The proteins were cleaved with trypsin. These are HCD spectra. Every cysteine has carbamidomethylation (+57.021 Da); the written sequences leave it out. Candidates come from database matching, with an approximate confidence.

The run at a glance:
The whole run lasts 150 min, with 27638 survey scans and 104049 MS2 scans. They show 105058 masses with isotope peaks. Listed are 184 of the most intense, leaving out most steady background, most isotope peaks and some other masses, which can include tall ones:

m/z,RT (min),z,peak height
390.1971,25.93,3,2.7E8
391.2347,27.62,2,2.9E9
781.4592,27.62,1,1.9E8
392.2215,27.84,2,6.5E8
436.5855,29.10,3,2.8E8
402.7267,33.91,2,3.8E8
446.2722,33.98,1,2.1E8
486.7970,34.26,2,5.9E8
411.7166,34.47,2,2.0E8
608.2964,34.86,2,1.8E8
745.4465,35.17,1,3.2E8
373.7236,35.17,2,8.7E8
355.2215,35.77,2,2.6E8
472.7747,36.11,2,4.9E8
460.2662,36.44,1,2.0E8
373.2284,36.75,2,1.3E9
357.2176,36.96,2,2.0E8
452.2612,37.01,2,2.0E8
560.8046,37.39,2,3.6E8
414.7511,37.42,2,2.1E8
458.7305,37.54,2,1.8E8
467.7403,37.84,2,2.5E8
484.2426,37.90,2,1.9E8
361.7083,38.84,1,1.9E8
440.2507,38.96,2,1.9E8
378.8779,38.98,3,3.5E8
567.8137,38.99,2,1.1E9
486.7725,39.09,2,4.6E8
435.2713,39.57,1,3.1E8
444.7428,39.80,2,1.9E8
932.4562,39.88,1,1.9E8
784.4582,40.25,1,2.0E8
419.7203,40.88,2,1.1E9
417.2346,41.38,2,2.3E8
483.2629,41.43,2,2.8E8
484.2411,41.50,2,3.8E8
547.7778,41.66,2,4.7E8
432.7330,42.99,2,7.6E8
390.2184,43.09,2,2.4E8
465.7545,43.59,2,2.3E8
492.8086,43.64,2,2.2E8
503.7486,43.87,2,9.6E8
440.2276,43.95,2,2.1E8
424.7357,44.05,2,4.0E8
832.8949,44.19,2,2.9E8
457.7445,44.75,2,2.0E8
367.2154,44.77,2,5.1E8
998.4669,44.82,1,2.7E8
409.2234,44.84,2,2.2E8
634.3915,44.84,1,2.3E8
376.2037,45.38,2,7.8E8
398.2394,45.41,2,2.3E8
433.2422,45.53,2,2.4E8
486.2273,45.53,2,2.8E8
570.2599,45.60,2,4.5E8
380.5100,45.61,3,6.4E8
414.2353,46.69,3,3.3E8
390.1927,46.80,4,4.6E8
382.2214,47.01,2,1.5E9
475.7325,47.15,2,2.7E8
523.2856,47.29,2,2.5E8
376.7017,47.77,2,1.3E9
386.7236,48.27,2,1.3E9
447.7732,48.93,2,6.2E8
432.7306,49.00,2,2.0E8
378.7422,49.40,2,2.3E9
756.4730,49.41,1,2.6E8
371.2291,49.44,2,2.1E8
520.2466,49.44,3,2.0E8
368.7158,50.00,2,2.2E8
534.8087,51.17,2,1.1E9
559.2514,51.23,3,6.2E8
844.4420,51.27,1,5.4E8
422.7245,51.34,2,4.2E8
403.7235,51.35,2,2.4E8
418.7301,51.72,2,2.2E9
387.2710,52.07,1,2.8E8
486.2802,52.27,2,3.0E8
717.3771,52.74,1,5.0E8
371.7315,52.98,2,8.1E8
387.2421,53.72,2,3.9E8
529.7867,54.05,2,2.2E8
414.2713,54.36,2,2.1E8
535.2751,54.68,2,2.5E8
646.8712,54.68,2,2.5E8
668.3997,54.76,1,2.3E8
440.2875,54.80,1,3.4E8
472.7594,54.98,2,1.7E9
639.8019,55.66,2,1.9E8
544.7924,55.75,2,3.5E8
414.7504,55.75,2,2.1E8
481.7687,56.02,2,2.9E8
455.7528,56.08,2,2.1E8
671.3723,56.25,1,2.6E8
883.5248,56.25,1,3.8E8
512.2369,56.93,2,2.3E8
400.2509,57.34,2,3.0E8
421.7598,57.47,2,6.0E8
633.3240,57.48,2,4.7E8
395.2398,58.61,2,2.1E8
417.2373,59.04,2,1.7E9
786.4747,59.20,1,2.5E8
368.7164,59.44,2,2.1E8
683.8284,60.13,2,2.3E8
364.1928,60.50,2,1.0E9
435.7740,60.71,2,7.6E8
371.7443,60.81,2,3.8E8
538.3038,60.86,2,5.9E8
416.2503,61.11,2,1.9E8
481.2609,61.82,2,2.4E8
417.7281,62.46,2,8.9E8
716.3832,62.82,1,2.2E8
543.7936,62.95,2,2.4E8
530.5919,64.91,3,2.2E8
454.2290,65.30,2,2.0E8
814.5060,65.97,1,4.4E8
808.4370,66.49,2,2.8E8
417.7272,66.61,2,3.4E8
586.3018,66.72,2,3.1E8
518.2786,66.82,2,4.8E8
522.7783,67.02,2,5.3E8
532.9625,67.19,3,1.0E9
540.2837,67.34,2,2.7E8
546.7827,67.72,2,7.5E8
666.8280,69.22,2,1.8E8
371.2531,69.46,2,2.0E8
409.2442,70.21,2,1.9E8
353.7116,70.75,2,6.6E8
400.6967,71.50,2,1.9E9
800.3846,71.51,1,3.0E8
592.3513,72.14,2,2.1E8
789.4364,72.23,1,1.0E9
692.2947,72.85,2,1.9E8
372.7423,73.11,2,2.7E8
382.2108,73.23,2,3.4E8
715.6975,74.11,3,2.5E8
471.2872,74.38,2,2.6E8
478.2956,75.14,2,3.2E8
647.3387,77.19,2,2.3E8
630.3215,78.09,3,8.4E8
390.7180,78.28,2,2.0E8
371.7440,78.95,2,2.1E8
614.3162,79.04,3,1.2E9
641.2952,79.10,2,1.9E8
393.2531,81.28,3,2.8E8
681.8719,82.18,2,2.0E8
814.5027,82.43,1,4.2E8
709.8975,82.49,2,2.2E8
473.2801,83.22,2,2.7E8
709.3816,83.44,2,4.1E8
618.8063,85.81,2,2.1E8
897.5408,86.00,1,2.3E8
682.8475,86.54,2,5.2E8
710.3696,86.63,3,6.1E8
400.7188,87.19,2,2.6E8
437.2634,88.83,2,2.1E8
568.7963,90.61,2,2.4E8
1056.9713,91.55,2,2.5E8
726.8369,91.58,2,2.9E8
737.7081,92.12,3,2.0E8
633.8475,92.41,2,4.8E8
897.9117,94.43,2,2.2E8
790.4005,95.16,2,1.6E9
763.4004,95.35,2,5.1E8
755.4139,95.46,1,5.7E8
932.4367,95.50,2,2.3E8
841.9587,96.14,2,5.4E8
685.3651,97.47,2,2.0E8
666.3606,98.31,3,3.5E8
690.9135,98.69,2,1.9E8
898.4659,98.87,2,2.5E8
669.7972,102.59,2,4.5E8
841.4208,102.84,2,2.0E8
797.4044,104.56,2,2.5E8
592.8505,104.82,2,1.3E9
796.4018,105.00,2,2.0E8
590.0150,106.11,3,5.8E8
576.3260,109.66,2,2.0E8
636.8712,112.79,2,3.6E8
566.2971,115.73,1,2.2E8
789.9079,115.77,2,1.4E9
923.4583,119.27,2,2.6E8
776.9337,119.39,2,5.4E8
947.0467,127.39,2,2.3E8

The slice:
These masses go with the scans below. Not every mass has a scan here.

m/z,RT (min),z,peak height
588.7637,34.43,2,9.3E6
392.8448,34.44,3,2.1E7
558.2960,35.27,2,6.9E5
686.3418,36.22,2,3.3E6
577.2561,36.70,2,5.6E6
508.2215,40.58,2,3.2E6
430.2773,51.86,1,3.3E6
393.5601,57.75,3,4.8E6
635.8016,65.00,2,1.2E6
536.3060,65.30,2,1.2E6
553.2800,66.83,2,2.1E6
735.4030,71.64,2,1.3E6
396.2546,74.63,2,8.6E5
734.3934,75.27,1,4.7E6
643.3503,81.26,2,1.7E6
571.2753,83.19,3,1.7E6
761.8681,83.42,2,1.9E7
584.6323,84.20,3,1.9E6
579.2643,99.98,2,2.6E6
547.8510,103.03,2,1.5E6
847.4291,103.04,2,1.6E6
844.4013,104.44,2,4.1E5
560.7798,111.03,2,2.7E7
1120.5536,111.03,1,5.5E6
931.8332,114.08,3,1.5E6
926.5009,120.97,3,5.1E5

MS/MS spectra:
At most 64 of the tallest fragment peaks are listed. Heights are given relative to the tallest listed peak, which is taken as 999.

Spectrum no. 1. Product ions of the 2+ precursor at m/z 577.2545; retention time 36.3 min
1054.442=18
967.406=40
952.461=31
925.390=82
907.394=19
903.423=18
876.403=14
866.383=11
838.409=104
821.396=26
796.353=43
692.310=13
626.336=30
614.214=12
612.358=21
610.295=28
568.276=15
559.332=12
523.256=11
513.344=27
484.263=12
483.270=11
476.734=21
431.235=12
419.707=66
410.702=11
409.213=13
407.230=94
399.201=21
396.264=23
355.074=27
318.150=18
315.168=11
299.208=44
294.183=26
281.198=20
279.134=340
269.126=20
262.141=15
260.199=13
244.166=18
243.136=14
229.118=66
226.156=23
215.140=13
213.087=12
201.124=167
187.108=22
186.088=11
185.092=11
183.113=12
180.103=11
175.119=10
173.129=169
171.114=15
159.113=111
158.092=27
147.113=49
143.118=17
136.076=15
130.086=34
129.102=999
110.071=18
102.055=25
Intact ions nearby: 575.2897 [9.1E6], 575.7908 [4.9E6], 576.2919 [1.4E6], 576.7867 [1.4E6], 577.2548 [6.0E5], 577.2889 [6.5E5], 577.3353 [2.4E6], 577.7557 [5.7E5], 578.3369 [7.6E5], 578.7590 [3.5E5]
ID: VEEGESNDFK
Reliability: confident, 99%
Interpreted peaks:
147.11: y_1 +K
294.18: y_2 +F
409.21: y_3 +D
523.26: y_4 +N
610.30: y_5 +S
796.35: y_7 +GE
925.39: y_8 +E
1054.44: y_9 +E
229.12: b_2 +VE
129.10: y_1-H2O
130.09: y_1-NH3
907.39: y_8-H2O
201.12: a_2
102.06: imm E

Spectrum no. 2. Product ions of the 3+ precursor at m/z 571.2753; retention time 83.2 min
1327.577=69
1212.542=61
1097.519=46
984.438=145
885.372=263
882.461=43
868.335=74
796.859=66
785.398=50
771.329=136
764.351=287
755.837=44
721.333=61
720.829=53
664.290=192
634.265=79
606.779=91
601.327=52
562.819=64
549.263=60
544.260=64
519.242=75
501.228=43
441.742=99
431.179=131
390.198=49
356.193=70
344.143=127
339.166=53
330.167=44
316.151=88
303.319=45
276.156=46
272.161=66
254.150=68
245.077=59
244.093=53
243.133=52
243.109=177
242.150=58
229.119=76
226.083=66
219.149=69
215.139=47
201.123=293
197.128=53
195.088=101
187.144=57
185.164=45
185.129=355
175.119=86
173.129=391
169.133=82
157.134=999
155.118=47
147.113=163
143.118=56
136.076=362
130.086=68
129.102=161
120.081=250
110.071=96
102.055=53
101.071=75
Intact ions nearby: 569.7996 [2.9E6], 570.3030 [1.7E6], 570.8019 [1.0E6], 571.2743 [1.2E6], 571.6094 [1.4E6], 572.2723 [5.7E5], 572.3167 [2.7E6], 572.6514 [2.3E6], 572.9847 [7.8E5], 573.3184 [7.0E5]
ID: ALSLDDLVNHDENEK
Reliability: confident, 99%
Interpreted peaks:
147.11: y_1 +K
276.16: y_2 +E
390.20: y_3 +N
519.24: y_4 +E
634.27: y_5 +D
771.33: y_6 +H
885.37: y_7 +N
984.44: y_8 +V
1097.52: y_9 +L
549.26: y_9²⁺
1212.54: y_10 +D
606.78: y_10²⁺
1327.58: y_11 +D
664.29: y_11²⁺
720.83: y_12²⁺ +L
764.35: y_13²⁺ +S
185.13: b_2 +AL
272.16: b_3 +S
129.10: y_1-H2O
130.09: y_1-NH3
501.23: y_4-H2O
868.34: y_7-NH3
755.84: y_13-NH3²⁺
254.15: b_3-H2O
157.13: a_2
173.13: LS-CO internal
201.12: LS internal
226.08: EN-H2O internal
229.12: LD internal
244.09: EN internal
245.08: DE internal
316.15: SLD internal
344.14: LDD internal
431.18: SLDD internal
102.06: imm E
110.07: imm H
721.33: y_12²⁺ 13C

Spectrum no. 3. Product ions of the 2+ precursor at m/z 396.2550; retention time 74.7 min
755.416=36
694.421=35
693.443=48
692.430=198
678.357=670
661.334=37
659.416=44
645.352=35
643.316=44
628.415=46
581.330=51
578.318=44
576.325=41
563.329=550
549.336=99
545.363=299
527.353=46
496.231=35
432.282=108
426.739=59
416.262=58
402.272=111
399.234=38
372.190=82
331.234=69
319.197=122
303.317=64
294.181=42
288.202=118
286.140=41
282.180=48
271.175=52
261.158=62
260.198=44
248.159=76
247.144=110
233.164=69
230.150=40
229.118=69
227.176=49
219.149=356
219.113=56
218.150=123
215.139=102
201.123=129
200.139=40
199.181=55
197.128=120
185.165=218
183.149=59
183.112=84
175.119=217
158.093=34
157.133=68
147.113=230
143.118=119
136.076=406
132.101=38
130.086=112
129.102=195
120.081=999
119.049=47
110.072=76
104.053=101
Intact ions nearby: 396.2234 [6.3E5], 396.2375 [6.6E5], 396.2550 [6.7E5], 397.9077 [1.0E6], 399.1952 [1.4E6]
ID: VFLLATK
Reliability: confident, 99%
Interpreted peaks:
147.11: y_1 +K
248.16: y_2 +T
319.20: y_3 +A
432.28: y_4 +L
545.36: y_5 +L
692.43: y_6 +F
247.14: b_2 +VF
129.10: y_1-H2O
130.09: y_1-NH3
230.15: y_2-H2O
527.35: y_5-H2O
219.15: a_2
120.08: imm F

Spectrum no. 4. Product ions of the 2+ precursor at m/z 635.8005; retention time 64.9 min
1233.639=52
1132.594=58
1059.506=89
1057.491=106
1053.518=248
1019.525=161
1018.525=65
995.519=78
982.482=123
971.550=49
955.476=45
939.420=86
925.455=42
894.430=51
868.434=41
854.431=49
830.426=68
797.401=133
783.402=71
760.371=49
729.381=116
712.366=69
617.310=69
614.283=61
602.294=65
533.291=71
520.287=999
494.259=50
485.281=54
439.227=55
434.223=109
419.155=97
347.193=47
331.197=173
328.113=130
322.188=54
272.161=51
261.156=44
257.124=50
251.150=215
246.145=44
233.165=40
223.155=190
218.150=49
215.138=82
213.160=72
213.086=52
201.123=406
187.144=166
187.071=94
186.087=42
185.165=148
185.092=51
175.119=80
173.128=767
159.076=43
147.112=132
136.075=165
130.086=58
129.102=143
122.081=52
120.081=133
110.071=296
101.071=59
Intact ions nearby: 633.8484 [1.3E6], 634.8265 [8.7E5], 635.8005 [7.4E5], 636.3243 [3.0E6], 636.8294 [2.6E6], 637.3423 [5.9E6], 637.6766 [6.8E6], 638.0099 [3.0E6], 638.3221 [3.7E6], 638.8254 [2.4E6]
ID: ADETAAAFYPSK
Reliability: probable, 90%
Interpreted peaks:
147.11: y_1 +K
331.20: y_3 +PS
494.26: y_4 +Y
712.37: y_6 +AF
783.40: y_7 +A
854.43: y_8 +A
187.07: b_2 +AD
129.10: y_1-H2O
130.09: y_1-NH3
159.08: a_2
120.08: imm F
136.08: imm Y

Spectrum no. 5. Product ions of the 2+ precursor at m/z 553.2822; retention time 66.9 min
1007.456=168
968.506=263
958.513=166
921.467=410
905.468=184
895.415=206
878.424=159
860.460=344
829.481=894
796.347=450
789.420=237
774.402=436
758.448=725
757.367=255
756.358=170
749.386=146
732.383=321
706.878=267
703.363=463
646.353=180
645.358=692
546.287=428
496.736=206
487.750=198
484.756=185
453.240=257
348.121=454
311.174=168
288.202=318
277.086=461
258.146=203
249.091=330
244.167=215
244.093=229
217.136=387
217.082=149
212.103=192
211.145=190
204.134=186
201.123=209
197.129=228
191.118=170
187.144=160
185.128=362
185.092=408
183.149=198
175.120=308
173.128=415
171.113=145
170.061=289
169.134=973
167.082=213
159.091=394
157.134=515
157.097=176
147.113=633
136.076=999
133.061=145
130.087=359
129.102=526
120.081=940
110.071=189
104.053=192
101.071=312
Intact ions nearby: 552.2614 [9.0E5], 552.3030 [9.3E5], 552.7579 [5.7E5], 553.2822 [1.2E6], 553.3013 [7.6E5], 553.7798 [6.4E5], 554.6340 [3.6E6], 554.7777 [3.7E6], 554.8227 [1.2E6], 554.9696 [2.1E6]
ID: M(ox)EALVEEIR
Reliability: confident, 99%
Interpreted peaks:
175.12: y_1 +R
288.20: y_2 +I
546.29: y_4 +EE
645.36: y_5 +V
758.45: y_6 +L
829.48: y_7 +A
958.51: y_8 +E
277.09: b_2 +M(ox)E
348.12: b_3 +A
249.09: a_2
104.05: imm M

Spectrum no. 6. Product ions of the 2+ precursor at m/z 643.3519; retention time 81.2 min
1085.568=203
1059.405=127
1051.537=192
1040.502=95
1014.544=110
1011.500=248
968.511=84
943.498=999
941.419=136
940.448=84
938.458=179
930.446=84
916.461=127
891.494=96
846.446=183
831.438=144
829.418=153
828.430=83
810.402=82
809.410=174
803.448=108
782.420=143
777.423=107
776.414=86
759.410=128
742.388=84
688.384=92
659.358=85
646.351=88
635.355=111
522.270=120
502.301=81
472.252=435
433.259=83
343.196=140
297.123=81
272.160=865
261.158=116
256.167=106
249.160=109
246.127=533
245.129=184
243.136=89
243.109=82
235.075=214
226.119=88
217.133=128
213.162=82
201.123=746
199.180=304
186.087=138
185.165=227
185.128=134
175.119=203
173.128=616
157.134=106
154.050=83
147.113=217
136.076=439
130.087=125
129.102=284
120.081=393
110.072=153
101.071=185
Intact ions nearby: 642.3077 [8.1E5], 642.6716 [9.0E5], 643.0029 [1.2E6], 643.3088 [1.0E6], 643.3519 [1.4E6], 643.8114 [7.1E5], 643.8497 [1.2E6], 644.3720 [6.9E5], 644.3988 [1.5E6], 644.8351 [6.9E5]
ID: SLAAPSAWNQLK
Reliability: confident, 99%
Interpreted peaks:
147.11: y_1 +K
502.30: y_4 +NQL
688.38: y_5 +W
759.41: y_6 +A
846.45: y_7 +S
943.50: y_8 +P
472.25: y_8²⁺
1014.54: y_9 +A
1085.57: y_10 +A
201.12: b_2 +SL
272.16: b_3 +A
343.20: b_4 +A
129.10: y_1-H2O
130.09: y_1-NH3
742.39: y_6-NH3
828.43: y_7-H2O
829.42: y_7-NH3
173.13: a_2
157.13: LA-CO internal
185.13: LA internal
243.11: NQ internal
256.17: LAA internal
101.07: imm Q

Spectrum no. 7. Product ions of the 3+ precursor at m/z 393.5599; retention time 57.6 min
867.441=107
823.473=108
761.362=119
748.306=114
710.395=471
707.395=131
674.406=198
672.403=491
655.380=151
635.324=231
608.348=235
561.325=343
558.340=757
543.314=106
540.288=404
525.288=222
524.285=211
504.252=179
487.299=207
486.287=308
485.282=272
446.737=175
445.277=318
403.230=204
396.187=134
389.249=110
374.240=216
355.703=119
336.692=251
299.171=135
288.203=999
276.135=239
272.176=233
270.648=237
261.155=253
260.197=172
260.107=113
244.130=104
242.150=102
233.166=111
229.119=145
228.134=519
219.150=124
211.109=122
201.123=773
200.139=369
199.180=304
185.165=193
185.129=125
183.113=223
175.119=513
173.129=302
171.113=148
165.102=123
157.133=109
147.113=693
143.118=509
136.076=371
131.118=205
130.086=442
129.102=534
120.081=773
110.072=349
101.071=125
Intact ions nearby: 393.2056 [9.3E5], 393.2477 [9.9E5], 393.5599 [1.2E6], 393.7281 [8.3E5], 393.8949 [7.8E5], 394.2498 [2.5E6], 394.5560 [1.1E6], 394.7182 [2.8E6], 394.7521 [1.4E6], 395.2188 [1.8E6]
ID: IQNLGIHDIR
Reliability: confident, 99%
Interpreted peaks:
175.12: y_1 +R
288.20: y_2 +I
403.23: y_3 +D
540.29: y_4 +H
270.65: y_4²⁺
710.40: y_6 +GI
355.70: y_6²⁺
823.47: y_7 +L
242.15: b_2 +IQ
524.29: y_9-H2O²⁺
101.07: imm Q
110.07: imm H

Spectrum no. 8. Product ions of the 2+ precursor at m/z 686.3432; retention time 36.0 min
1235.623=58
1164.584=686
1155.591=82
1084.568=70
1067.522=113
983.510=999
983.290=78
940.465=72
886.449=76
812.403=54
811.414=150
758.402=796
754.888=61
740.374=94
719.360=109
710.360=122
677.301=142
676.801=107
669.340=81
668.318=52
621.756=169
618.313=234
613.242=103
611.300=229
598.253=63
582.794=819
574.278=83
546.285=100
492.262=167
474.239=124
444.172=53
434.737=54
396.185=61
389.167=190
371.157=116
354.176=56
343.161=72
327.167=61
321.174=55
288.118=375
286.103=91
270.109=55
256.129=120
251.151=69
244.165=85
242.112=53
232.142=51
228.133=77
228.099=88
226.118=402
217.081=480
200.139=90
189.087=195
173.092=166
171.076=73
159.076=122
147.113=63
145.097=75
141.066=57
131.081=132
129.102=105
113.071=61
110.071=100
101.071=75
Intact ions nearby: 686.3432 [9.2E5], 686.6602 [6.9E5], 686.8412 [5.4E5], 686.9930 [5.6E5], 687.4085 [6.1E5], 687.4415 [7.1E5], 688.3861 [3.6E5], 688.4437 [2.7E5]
ID: SEATPQPATSASPK
Reliability: confident, 99%
Interpreted peaks:
147.11: y_1 +K
244.17: y_2 +P
758.40: y_8
886.45: y_9 +Q
983.51: y_10 +P
492.26: y_10²⁺
1084.57: y_11 +T
1155.59: y_12 +A
217.08: b_2 +SE
288.12: b_3 +A
389.17: b_4 +T
129.10: y_1-H2O
434.74: y_9-H2O²⁺
1067.52: y_11-NH3
270.11: b_3-H2O
371.16: b_4-H2O
189.09: a_2
256.13: ASP internal
327.17: TPQ internal
343.16: SASP internal
101.07: imm Q
Further peaks fit a co-eluting peptide: GTSDTSATTAPGAQTVHNQGR (3+, m/z 686.33): b_2 159.08, y_2 232.14, y_4 474.24, y_5 611.30, y_7 811.41, y_11 1164.58, y_12 1235.62

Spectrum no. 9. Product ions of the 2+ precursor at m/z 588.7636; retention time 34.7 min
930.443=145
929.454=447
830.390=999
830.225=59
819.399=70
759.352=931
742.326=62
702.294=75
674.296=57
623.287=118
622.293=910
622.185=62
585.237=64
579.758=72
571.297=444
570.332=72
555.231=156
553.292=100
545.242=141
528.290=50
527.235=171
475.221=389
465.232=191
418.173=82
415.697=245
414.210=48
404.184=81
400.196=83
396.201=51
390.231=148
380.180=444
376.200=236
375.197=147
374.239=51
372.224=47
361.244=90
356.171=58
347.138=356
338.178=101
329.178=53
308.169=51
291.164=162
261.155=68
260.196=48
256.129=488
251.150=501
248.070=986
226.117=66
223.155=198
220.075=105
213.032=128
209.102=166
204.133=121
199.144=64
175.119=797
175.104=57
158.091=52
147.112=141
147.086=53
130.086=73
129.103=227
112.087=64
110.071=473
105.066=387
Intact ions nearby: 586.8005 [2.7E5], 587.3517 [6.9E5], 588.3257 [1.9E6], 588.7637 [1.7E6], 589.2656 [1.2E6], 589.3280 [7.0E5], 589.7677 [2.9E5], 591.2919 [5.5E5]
ID: SCVAHFANDR
Reliability: confident, 99%
Interpreted peaks:
175.12: y_1 +R
404.18: y_3 +ND
475.22: y_4 +A
622.29: y_5 +F
759.35: y_6 +H
380.18: y_6²⁺
830.39: y_7 +A
415.70: y_7²⁺
929.45: y_8 +V
465.23: y_8²⁺
545.24: y_9²⁺ +C
248.07: b_2 +SC
347.14: b_3 +V
418.17: b_4 +A
555.23: b_5 +H
702.29: b_6 +F
158.09: y_1-NH3
742.33: y_6-NH3
220.08: a_2
527.24: a_5
579.76: parent-H2O²⁺
209.10: AH internal
308.17: VAH internal
356.17: AHF internal
110.07: imm H
112.09: imm R-NH3

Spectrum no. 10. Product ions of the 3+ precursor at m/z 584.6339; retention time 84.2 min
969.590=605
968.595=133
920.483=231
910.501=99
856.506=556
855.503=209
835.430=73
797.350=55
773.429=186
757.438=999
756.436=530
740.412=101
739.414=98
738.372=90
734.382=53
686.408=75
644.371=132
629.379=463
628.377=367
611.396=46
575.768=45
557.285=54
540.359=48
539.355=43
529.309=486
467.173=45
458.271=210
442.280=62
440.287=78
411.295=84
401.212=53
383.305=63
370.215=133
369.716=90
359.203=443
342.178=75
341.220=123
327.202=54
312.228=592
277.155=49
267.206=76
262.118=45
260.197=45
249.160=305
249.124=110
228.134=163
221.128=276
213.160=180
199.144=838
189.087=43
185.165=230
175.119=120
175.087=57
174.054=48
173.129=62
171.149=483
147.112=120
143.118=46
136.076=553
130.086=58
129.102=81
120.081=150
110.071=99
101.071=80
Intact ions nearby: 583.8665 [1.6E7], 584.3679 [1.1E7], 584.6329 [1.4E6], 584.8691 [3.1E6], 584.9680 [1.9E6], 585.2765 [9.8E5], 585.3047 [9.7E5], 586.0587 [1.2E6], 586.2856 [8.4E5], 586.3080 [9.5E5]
ID: YLSTYDVHSPSELLK
Reliability: probable, 90%
Interpreted peaks:
147.11: y_1 +K
260.20: y_2 +L
686.41: y_6
910.50: y_8 +HS
738.37: y_13²⁺
277.16: b_2 +YL
129.10: y_1-H2O
130.09: y_1-NH3
249.16: a_2
110.07: imm H
136.08: imm Y
Further peaks fit a co-eluting peptide: VVLVQVAVPSR (2+, m/z 583.86): y_1 175.12, b_2 199.14, b_3 312.23, y_3 359.20, b_4 411.30, y_4 458.27, y_5 529.31, b_5 539.36, y_6 628.38, y_7 756.44, y_8 855.50, y_9 968.60

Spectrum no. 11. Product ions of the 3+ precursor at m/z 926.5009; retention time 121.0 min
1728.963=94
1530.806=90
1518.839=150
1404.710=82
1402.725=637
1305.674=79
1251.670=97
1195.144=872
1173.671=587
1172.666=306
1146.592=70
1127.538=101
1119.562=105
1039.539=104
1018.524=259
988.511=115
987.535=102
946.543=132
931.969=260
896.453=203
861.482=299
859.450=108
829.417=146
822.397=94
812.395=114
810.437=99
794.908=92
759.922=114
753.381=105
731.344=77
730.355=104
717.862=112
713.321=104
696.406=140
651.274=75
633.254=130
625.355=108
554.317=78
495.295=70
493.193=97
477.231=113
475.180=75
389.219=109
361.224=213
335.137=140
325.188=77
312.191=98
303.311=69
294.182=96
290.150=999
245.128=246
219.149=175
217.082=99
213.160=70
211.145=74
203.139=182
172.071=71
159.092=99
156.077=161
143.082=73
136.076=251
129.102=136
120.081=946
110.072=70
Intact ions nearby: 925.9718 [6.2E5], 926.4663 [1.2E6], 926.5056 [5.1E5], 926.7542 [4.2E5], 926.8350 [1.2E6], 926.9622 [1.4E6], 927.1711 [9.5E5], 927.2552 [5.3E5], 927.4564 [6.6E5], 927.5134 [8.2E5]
ID: AAFVPTLLEAAYKPSVTPVMTISQDK
Reliability: probable, 90%
Interpreted peaks:
477.23: y_4
822.40: y_7 +MTI
1018.52: y_9 +PV
1119.56: y_10 +T
1305.67: y_12 +SV
1402.73: y_13 +P
1530.81: y_14 +K
1039.54: y_19²⁺
1195.14: y_22²⁺ +PTL
143.08: b_2 +AA
290.15: b_3 +F
389.22: b_4 +V
129.10: y_1-H2O
361.22: a_4
294.18: PTL-H2O internal
312.19: PTL internal
554.32: PTLLE internal
625.36: PTLLEA internal
120.08: imm F
136.08: imm Y

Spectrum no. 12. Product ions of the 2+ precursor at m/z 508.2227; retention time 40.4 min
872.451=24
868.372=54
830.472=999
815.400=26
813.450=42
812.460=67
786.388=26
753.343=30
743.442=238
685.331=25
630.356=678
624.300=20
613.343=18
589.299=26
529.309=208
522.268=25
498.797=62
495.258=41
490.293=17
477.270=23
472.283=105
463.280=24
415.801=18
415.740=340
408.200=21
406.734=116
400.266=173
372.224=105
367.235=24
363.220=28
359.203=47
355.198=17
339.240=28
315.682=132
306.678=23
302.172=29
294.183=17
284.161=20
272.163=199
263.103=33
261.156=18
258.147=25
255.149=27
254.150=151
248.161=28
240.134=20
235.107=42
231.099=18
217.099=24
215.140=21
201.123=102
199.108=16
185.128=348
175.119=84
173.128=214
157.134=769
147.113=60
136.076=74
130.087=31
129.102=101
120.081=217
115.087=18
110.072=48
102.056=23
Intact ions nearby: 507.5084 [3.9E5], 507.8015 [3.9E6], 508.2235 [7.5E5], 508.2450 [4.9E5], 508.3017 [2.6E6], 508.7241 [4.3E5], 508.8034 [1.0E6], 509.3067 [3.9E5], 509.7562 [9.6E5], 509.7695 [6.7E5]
ID: FDEEGYQK
Reliability: probable, 90%
Interpreted peaks:
147.11: y_1 +K
495.26: y_4 +GYQ
624.30: y_5 +E
753.34: y_6 +E
868.37: y_7 +D
263.10: b_2 +FD
129.10: y_1-H2O
130.09: y_1-NH3
258.15: y_2-NH3
235.11: a_2
102.06: imm E
120.08: imm F
136.08: imm Y

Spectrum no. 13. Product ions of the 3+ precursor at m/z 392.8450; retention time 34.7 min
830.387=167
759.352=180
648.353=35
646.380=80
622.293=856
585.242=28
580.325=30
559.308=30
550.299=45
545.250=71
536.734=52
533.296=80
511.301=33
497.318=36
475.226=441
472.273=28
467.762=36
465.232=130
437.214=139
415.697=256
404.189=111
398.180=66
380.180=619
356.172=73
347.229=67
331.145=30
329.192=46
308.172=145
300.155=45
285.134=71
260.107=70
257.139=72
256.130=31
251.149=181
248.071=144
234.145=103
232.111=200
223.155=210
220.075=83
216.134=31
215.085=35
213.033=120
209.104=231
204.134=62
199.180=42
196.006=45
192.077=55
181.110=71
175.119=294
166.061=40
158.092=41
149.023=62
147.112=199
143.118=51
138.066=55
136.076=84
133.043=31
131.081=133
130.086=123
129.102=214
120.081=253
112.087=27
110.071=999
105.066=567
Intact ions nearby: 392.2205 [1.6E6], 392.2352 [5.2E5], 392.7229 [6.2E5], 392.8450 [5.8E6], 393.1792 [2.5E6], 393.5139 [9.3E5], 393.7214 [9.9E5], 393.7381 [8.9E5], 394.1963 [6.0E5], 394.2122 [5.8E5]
The same neutral mass as scan 9, at another charge and at about the same time. The peaks in common include that scan's y_4, y_5, y_6, y_6²⁺, y_7, y_7²⁺, y_8²⁺ and y_9²⁺.
ID: SCVAHFANDR
Reliability: confident, 99%
Interpreted peaks:
175.12: y_1 +R
404.19: y_3 +ND
475.23: y_4 +A
622.29: y_5 +F
759.35: y_6 +H
380.18: y_6²⁺
830.39: y_7 +A
415.70: y_7²⁺
465.23: y_8²⁺ +V
545.25: y_9²⁺ +C
248.07: b_2 +SC
158.09: y_1-NH3
536.73: y_9-NH3²⁺
220.08: a_2
209.10: AH internal
232.11: CV-CO internal
257.14: HF-CO internal
260.11: CV internal
285.13: HF internal
308.17: VAH internal
331.15: CVA internal
356.17: AHF internal
110.07: imm H
112.09: imm R-NH3
120.08: imm F
133.04: imm C(cam)

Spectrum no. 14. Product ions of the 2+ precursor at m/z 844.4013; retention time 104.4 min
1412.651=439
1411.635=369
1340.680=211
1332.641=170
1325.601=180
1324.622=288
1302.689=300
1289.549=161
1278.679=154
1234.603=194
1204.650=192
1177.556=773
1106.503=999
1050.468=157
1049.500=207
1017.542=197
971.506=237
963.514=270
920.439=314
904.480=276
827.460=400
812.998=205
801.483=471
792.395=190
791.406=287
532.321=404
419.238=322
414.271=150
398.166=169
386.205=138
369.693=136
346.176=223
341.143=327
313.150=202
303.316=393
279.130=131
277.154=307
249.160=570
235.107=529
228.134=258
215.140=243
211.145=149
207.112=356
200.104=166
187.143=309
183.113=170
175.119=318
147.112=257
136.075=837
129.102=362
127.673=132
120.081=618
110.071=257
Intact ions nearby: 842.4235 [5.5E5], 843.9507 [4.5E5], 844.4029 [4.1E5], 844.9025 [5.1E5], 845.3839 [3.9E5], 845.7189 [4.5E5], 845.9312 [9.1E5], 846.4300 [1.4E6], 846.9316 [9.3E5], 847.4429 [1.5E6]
ID: LYSFAGEESGDLPFR
Reliability: confident, 99%
Interpreted peaks:
175.12: y_1 +R
419.24: y_3 +PF
532.32: y_4 +L
791.41: y_7 +SGD
920.44: y_8 +E
1049.50: y_9 +E
1106.50: y_10 +G
1177.56: y_11 +A
1324.62: y_12 +F
1411.64: y_13 +S
277.15: b_2 +LY
346.18: b_3-H2O
249.16: a_2
207.11: SF-CO internal
211.15: LP internal
235.11: SF internal
120.08: imm F
136.08: imm Y

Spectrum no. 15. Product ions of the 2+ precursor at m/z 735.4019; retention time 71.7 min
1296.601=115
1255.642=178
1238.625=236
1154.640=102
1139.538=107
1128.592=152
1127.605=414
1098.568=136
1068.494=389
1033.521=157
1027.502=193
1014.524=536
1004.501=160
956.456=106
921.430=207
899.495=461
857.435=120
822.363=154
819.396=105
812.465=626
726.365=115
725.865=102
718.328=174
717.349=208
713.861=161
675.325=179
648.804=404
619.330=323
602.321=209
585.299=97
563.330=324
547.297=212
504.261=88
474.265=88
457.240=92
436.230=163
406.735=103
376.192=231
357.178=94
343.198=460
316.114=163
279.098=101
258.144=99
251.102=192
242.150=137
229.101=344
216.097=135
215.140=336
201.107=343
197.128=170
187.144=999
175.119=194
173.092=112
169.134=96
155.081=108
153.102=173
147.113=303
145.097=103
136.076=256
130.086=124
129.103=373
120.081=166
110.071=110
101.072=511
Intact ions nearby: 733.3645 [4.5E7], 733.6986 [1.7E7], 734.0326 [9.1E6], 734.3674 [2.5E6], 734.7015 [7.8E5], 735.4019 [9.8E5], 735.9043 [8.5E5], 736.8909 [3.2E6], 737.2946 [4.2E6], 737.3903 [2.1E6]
ID: TIQLDSPIQQQAK
Reliability: confident, 99%
Interpreted peaks:
147.11: y_1 +K
474.27: y_4 +QQA
602.32: y_5 +Q
812.47: y_7 +PI
406.74: y_7²⁺
899.50: y_8 +S
1014.52: y_9 +D
1127.61: y_10 +L
215.14: b_2 +TI
343.20: b_3 +Q
129.10: y_1-H2O
130.09: y_1-NH3
457.24: y_4-NH3
585.30: y_5-NH3
1238.63: y_11-NH3
619.33: y_11-H2O²⁺
197.13: b_2-H2O
187.14: a_2
242.15: IQ internal
357.18: QLD internal
101.07: imm Q

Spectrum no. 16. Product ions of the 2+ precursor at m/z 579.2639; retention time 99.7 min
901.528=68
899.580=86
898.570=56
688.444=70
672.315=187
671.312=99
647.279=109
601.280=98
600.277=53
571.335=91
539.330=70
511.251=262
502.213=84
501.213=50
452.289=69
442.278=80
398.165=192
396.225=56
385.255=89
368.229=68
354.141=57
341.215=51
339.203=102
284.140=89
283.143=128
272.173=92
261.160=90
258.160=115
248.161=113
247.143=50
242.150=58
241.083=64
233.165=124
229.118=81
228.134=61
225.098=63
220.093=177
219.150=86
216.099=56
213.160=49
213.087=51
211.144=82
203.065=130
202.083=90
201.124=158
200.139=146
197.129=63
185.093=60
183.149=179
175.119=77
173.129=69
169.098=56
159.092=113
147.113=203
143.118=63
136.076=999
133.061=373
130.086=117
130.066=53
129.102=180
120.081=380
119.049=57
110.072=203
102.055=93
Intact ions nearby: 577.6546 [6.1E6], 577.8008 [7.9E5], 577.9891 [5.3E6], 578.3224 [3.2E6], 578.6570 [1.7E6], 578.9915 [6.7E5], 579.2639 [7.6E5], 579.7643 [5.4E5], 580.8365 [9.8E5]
ID: DPANLPWGSSN
Reliability: confident, 99%
Interpreted peaks:
133.06: y_1 +N
220.09: y_2 +S
647.28: y_6
213.09: b_2 +DP
398.17: b_4 +AN
511.25: b_5 +L
202.08: y_2-H2O
203.07: y_2-NH3
185.09: a_2
396.23: PANL internal
159.09: imm W

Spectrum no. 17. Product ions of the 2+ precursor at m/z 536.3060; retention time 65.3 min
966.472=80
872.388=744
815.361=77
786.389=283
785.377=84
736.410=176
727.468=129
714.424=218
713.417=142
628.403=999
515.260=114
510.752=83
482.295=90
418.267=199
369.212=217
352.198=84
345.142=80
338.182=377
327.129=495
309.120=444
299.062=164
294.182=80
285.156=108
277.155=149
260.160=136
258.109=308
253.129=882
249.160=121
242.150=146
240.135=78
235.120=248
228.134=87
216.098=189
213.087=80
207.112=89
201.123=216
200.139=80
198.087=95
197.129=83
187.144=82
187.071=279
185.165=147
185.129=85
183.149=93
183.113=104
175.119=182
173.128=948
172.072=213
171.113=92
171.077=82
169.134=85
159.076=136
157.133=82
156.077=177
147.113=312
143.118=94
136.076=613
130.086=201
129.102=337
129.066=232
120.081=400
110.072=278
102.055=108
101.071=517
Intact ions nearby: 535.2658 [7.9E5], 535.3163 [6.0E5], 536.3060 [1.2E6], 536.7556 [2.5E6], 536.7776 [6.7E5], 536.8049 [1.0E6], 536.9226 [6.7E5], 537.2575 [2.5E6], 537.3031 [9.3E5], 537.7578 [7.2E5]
ID: ESQVPISALK
Reliability: probable, 90%
Interpreted peaks:
147.11: y_1 +K
418.27: y_4 +SAL
628.40: y_6 +PI
727.47: y_7 +V
345.14: b_3 +ESQ
129.10: y_1-H2O
130.09: y_1-NH3
327.13: b_3-H2O
102.06: a_1
101.07: imm Q

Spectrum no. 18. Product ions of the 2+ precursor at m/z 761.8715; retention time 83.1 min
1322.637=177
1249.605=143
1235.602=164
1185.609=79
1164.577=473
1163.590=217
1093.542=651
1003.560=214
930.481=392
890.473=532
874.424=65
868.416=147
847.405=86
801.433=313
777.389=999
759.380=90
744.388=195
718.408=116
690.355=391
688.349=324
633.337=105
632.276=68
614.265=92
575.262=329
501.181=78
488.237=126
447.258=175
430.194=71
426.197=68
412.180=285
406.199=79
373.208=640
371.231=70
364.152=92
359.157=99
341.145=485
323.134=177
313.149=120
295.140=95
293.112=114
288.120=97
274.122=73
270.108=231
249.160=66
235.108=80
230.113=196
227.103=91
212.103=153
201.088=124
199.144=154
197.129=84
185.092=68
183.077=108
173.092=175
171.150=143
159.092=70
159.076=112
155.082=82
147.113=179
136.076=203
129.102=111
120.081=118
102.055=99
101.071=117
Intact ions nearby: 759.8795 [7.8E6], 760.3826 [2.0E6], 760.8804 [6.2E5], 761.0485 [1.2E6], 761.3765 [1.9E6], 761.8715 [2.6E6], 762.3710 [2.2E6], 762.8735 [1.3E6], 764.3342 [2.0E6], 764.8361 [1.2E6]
ID: EASAAYEILSDPEK
Reliability: confident, 99%
Interpreted peaks:
147.11: y_1 +K
373.21: y_3 +PE
488.24: y_4 +D
575.26: y_5 +S
688.35: y_6 +L
801.43: y_7 +I
930.48: y_8 +E
1093.54: y_9 +Y
1164.58: y_10 +A
1235.60: y_11 +A
1322.64: y_12 +S
201.09: b_2 +EA
288.12: b_3 +S
359.16: b_4 +A
430.19: b_5 +A
129.10: y_1-H2O
183.08: b_2-H2O
270.11: b_3-H2O
341.15: b_4-H2O
412.18: b_5-H2O
102.06: a_1
173.09: a_2
159.08: AS internal
212.10: ASA-H2O internal
227.10: PE internal
230.11: ASA internal
235.11: AY internal
293.11: YE internal
364.15: AYE internal
406.20: YEI internal
136.08: imm Y

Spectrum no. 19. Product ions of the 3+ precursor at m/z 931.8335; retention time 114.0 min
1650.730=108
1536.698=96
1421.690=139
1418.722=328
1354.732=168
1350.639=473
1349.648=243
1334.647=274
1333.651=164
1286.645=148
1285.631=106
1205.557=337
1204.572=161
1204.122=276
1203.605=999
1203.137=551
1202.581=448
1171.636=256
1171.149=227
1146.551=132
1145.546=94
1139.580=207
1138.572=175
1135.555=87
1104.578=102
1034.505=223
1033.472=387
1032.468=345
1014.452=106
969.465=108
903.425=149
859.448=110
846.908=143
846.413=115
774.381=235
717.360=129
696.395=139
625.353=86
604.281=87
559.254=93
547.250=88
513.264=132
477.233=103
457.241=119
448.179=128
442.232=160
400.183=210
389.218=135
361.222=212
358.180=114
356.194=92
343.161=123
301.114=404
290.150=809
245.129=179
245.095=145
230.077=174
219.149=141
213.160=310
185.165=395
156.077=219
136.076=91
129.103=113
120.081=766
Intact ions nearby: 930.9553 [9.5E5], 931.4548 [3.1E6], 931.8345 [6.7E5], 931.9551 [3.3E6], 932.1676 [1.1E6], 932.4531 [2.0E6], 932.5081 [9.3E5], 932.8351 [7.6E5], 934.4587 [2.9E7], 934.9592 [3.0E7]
Relative to scan 11, the neutral mass is about 16.00 Da heavier. The peaks in common include scan 11's b_3, b_4 and y_4. Moved by the same mass, divided by the ion's charge: scan 11's y_9 to 1034.51, y_10 to 1135.56, y_13 to 1418.72, y_22²⁺ to 1203.14.
ID: AAFVPTLLEAAYKPSVTPVM(ox)TISQDK
Reliability: possible, 60%
Interpreted peaks:
477.23: y_4
1034.51: y_9
1135.56: y_10 +T
1418.72: y_13 +PSV
1203.14: y_22²⁺
290.15: b_3 +AAF
389.22: b_4 +V
129.10: y_1-H2O
361.22: a_4
625.35: PTLLEA internal
120.08: imm F
136.08: imm Y

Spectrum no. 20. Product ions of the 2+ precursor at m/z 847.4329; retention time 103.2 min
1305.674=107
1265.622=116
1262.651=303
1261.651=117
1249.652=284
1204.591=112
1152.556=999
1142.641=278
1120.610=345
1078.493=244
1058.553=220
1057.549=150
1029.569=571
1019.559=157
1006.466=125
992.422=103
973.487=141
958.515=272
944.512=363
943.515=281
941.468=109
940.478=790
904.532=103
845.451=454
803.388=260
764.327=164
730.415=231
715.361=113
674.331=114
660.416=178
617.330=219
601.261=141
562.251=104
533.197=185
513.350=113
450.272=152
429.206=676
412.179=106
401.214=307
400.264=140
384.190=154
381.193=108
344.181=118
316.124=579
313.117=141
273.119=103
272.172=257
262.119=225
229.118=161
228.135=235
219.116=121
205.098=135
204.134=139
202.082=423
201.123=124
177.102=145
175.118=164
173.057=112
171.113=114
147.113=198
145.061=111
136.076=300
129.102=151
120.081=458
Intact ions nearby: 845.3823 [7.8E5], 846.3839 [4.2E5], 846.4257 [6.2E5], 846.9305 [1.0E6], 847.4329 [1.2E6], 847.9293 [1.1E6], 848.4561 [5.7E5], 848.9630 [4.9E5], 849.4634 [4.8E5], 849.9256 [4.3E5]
ID: SNNLIPDPQYYLEK
Reliability: probable, 90%
Interpreted peaks:
147.11: y_1 +K
715.36: y_5
940.48: y_7 +PQ
1152.56: y_9 +PD
1265.62: y_10 +I
202.08: b_2 +SN
316.12: b_3 +N
429.21: b_4 +L
129.10: y_1-H2O
412.18: b_4-NH3
401.21: a_4
601.26: PDPQY internal
764.33: PDPQYY internal
136.08: imm Y

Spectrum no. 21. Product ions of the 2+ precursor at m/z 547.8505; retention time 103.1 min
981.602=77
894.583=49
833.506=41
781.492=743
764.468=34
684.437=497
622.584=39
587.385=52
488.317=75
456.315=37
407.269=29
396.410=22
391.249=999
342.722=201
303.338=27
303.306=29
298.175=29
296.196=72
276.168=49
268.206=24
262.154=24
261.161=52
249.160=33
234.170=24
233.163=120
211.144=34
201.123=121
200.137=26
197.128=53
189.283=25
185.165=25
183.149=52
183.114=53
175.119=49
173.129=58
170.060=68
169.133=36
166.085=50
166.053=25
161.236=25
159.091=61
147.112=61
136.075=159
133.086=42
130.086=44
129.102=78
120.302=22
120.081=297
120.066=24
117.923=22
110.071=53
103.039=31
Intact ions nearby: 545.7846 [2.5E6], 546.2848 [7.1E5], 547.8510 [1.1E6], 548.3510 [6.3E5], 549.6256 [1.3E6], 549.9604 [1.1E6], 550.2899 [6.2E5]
ID: LSLPPVILSR
Reliability: confident, 99%
Interpreted peaks:
175.12: y_1 +R
262.15: y_2 +S
488.32: y_4 +IL
587.39: y_5 +V
684.44: y_6 +P
342.72: y_6²⁺
781.49: y_7 +P
391.25: y_7²⁺
894.58: y_8 +L
981.60: y_9 +S
201.12: b_2 +LS
764.47: y_7-NH3
183.11: b_2-H2O
296.20: b_3-H2O
173.13: a_2
169.13: PV-CO internal
183.15: LP-CO internal
197.13: PV internal
211.14: LP internal
298.18: SLP internal

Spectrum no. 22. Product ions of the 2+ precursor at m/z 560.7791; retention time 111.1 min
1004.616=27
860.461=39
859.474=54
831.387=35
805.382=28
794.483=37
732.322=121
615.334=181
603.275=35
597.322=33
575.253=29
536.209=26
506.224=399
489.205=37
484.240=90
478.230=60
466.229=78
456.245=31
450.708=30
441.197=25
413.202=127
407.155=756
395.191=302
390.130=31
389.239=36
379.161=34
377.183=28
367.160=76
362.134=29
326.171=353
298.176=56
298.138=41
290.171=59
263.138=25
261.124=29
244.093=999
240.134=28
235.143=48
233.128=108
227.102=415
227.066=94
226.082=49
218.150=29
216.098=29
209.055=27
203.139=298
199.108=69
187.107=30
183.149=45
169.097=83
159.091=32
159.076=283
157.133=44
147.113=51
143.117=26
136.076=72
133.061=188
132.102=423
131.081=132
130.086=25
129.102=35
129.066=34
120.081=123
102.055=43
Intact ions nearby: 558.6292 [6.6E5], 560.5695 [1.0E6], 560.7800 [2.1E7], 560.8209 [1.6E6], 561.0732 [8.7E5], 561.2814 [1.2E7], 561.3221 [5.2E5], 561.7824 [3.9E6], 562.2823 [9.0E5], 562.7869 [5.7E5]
ID: DQYVPEVSAL
Reliability: confident, 99%
Interpreted peaks:
132.10: y_1 +L
203.14: y_2 +A
290.17: y_3 +S
389.24: y_4 +V
615.33: y_6 +PE
244.09: b_2 +DQ
407.16: b_3 +Y
506.22: b_4 +V
603.28: b_5 +P
732.32: b_6 +E
831.39: b_7 +V
597.32: y_6-H2O
226.08: b_2-H2O
227.07: b_2-NH3
390.13: b_3-NH3
216.10: a_2
379.16: a_3
478.23: a_4
131.08: SA-CO internal
159.08: SA internal
169.10: VS-H2O internal
187.11: VS internal
199.11: PE-CO internal
227.10: PE internal
235.14: YV-CO internal
263.14: YV internal
326.17: VPE internal
413.20: PEVS internal
484.24: PEVSA internal
102.06: imm E
136.08: imm Y

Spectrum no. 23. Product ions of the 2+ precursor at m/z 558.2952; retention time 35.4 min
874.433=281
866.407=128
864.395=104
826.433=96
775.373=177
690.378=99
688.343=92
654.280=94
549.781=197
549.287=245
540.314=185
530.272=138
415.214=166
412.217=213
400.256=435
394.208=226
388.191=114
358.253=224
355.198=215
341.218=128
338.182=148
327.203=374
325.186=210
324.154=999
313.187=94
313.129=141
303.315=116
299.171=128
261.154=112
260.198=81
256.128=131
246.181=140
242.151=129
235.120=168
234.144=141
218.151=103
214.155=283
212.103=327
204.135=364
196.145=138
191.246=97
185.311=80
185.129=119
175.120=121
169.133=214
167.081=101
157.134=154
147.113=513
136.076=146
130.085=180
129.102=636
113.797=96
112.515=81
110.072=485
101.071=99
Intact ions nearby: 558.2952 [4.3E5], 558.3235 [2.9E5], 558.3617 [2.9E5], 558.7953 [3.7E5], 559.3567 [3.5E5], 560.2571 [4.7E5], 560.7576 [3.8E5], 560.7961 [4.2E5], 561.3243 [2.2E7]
ID: QIVSHQFEK
Reliability: possible, 50%
Interpreted peaks:
147.11: y_1 +K
688.34: y_5
775.37: y_6 +S
388.19: y_6²⁺
874.43: y_7 +V
242.15: b_2 +QI
341.22: b_3 +V
129.10: y_1-H2O
130.09: y_1-NH3
338.18: b_6-H2O²⁺
101.07: a_1
214.16: a_2
549.29: parent-H2O²⁺
549.78: parent-NH3²⁺
110.07: imm H

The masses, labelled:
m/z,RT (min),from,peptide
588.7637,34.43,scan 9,SCVAHFANDR
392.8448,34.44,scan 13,SCVAHFANDR
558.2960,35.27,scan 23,QIVSHQFEK (uncertain)
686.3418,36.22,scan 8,SEATPQPATSASPK
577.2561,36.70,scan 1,VEEGESNDFK
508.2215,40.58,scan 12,FDEEGYQK
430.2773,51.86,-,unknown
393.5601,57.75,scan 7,IQNLGIHDIR
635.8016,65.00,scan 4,ADETAAAFYPSK
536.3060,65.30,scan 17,ESQVPISALK
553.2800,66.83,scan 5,M(ox)EALVEEIR
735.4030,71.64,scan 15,TIQLDSPIQQQAK
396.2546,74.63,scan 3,VFLLATK
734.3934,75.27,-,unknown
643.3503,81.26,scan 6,SLAAPSAWNQLK
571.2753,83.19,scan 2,ALSLDDLVNHDENEK
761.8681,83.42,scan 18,EASAAYEILSDPEK
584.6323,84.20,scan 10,YLSTYDVHSPSELLK
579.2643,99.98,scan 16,DPANLPWGSSN
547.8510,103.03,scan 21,LSLPPVILSR
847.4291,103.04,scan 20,SNNLIPDPQYYLEK
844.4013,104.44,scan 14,LYSFAGEESGDLPFR
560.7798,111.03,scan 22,DQYVPEVSAL
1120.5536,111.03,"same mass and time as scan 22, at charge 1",DQYVPEVSAL
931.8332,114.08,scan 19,AAFVPTLLEAAYKPSVTPVM(ox)TISQDK (uncertain)
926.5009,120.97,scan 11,AAFVPTLLEAAYKPSVTPVMTISQDK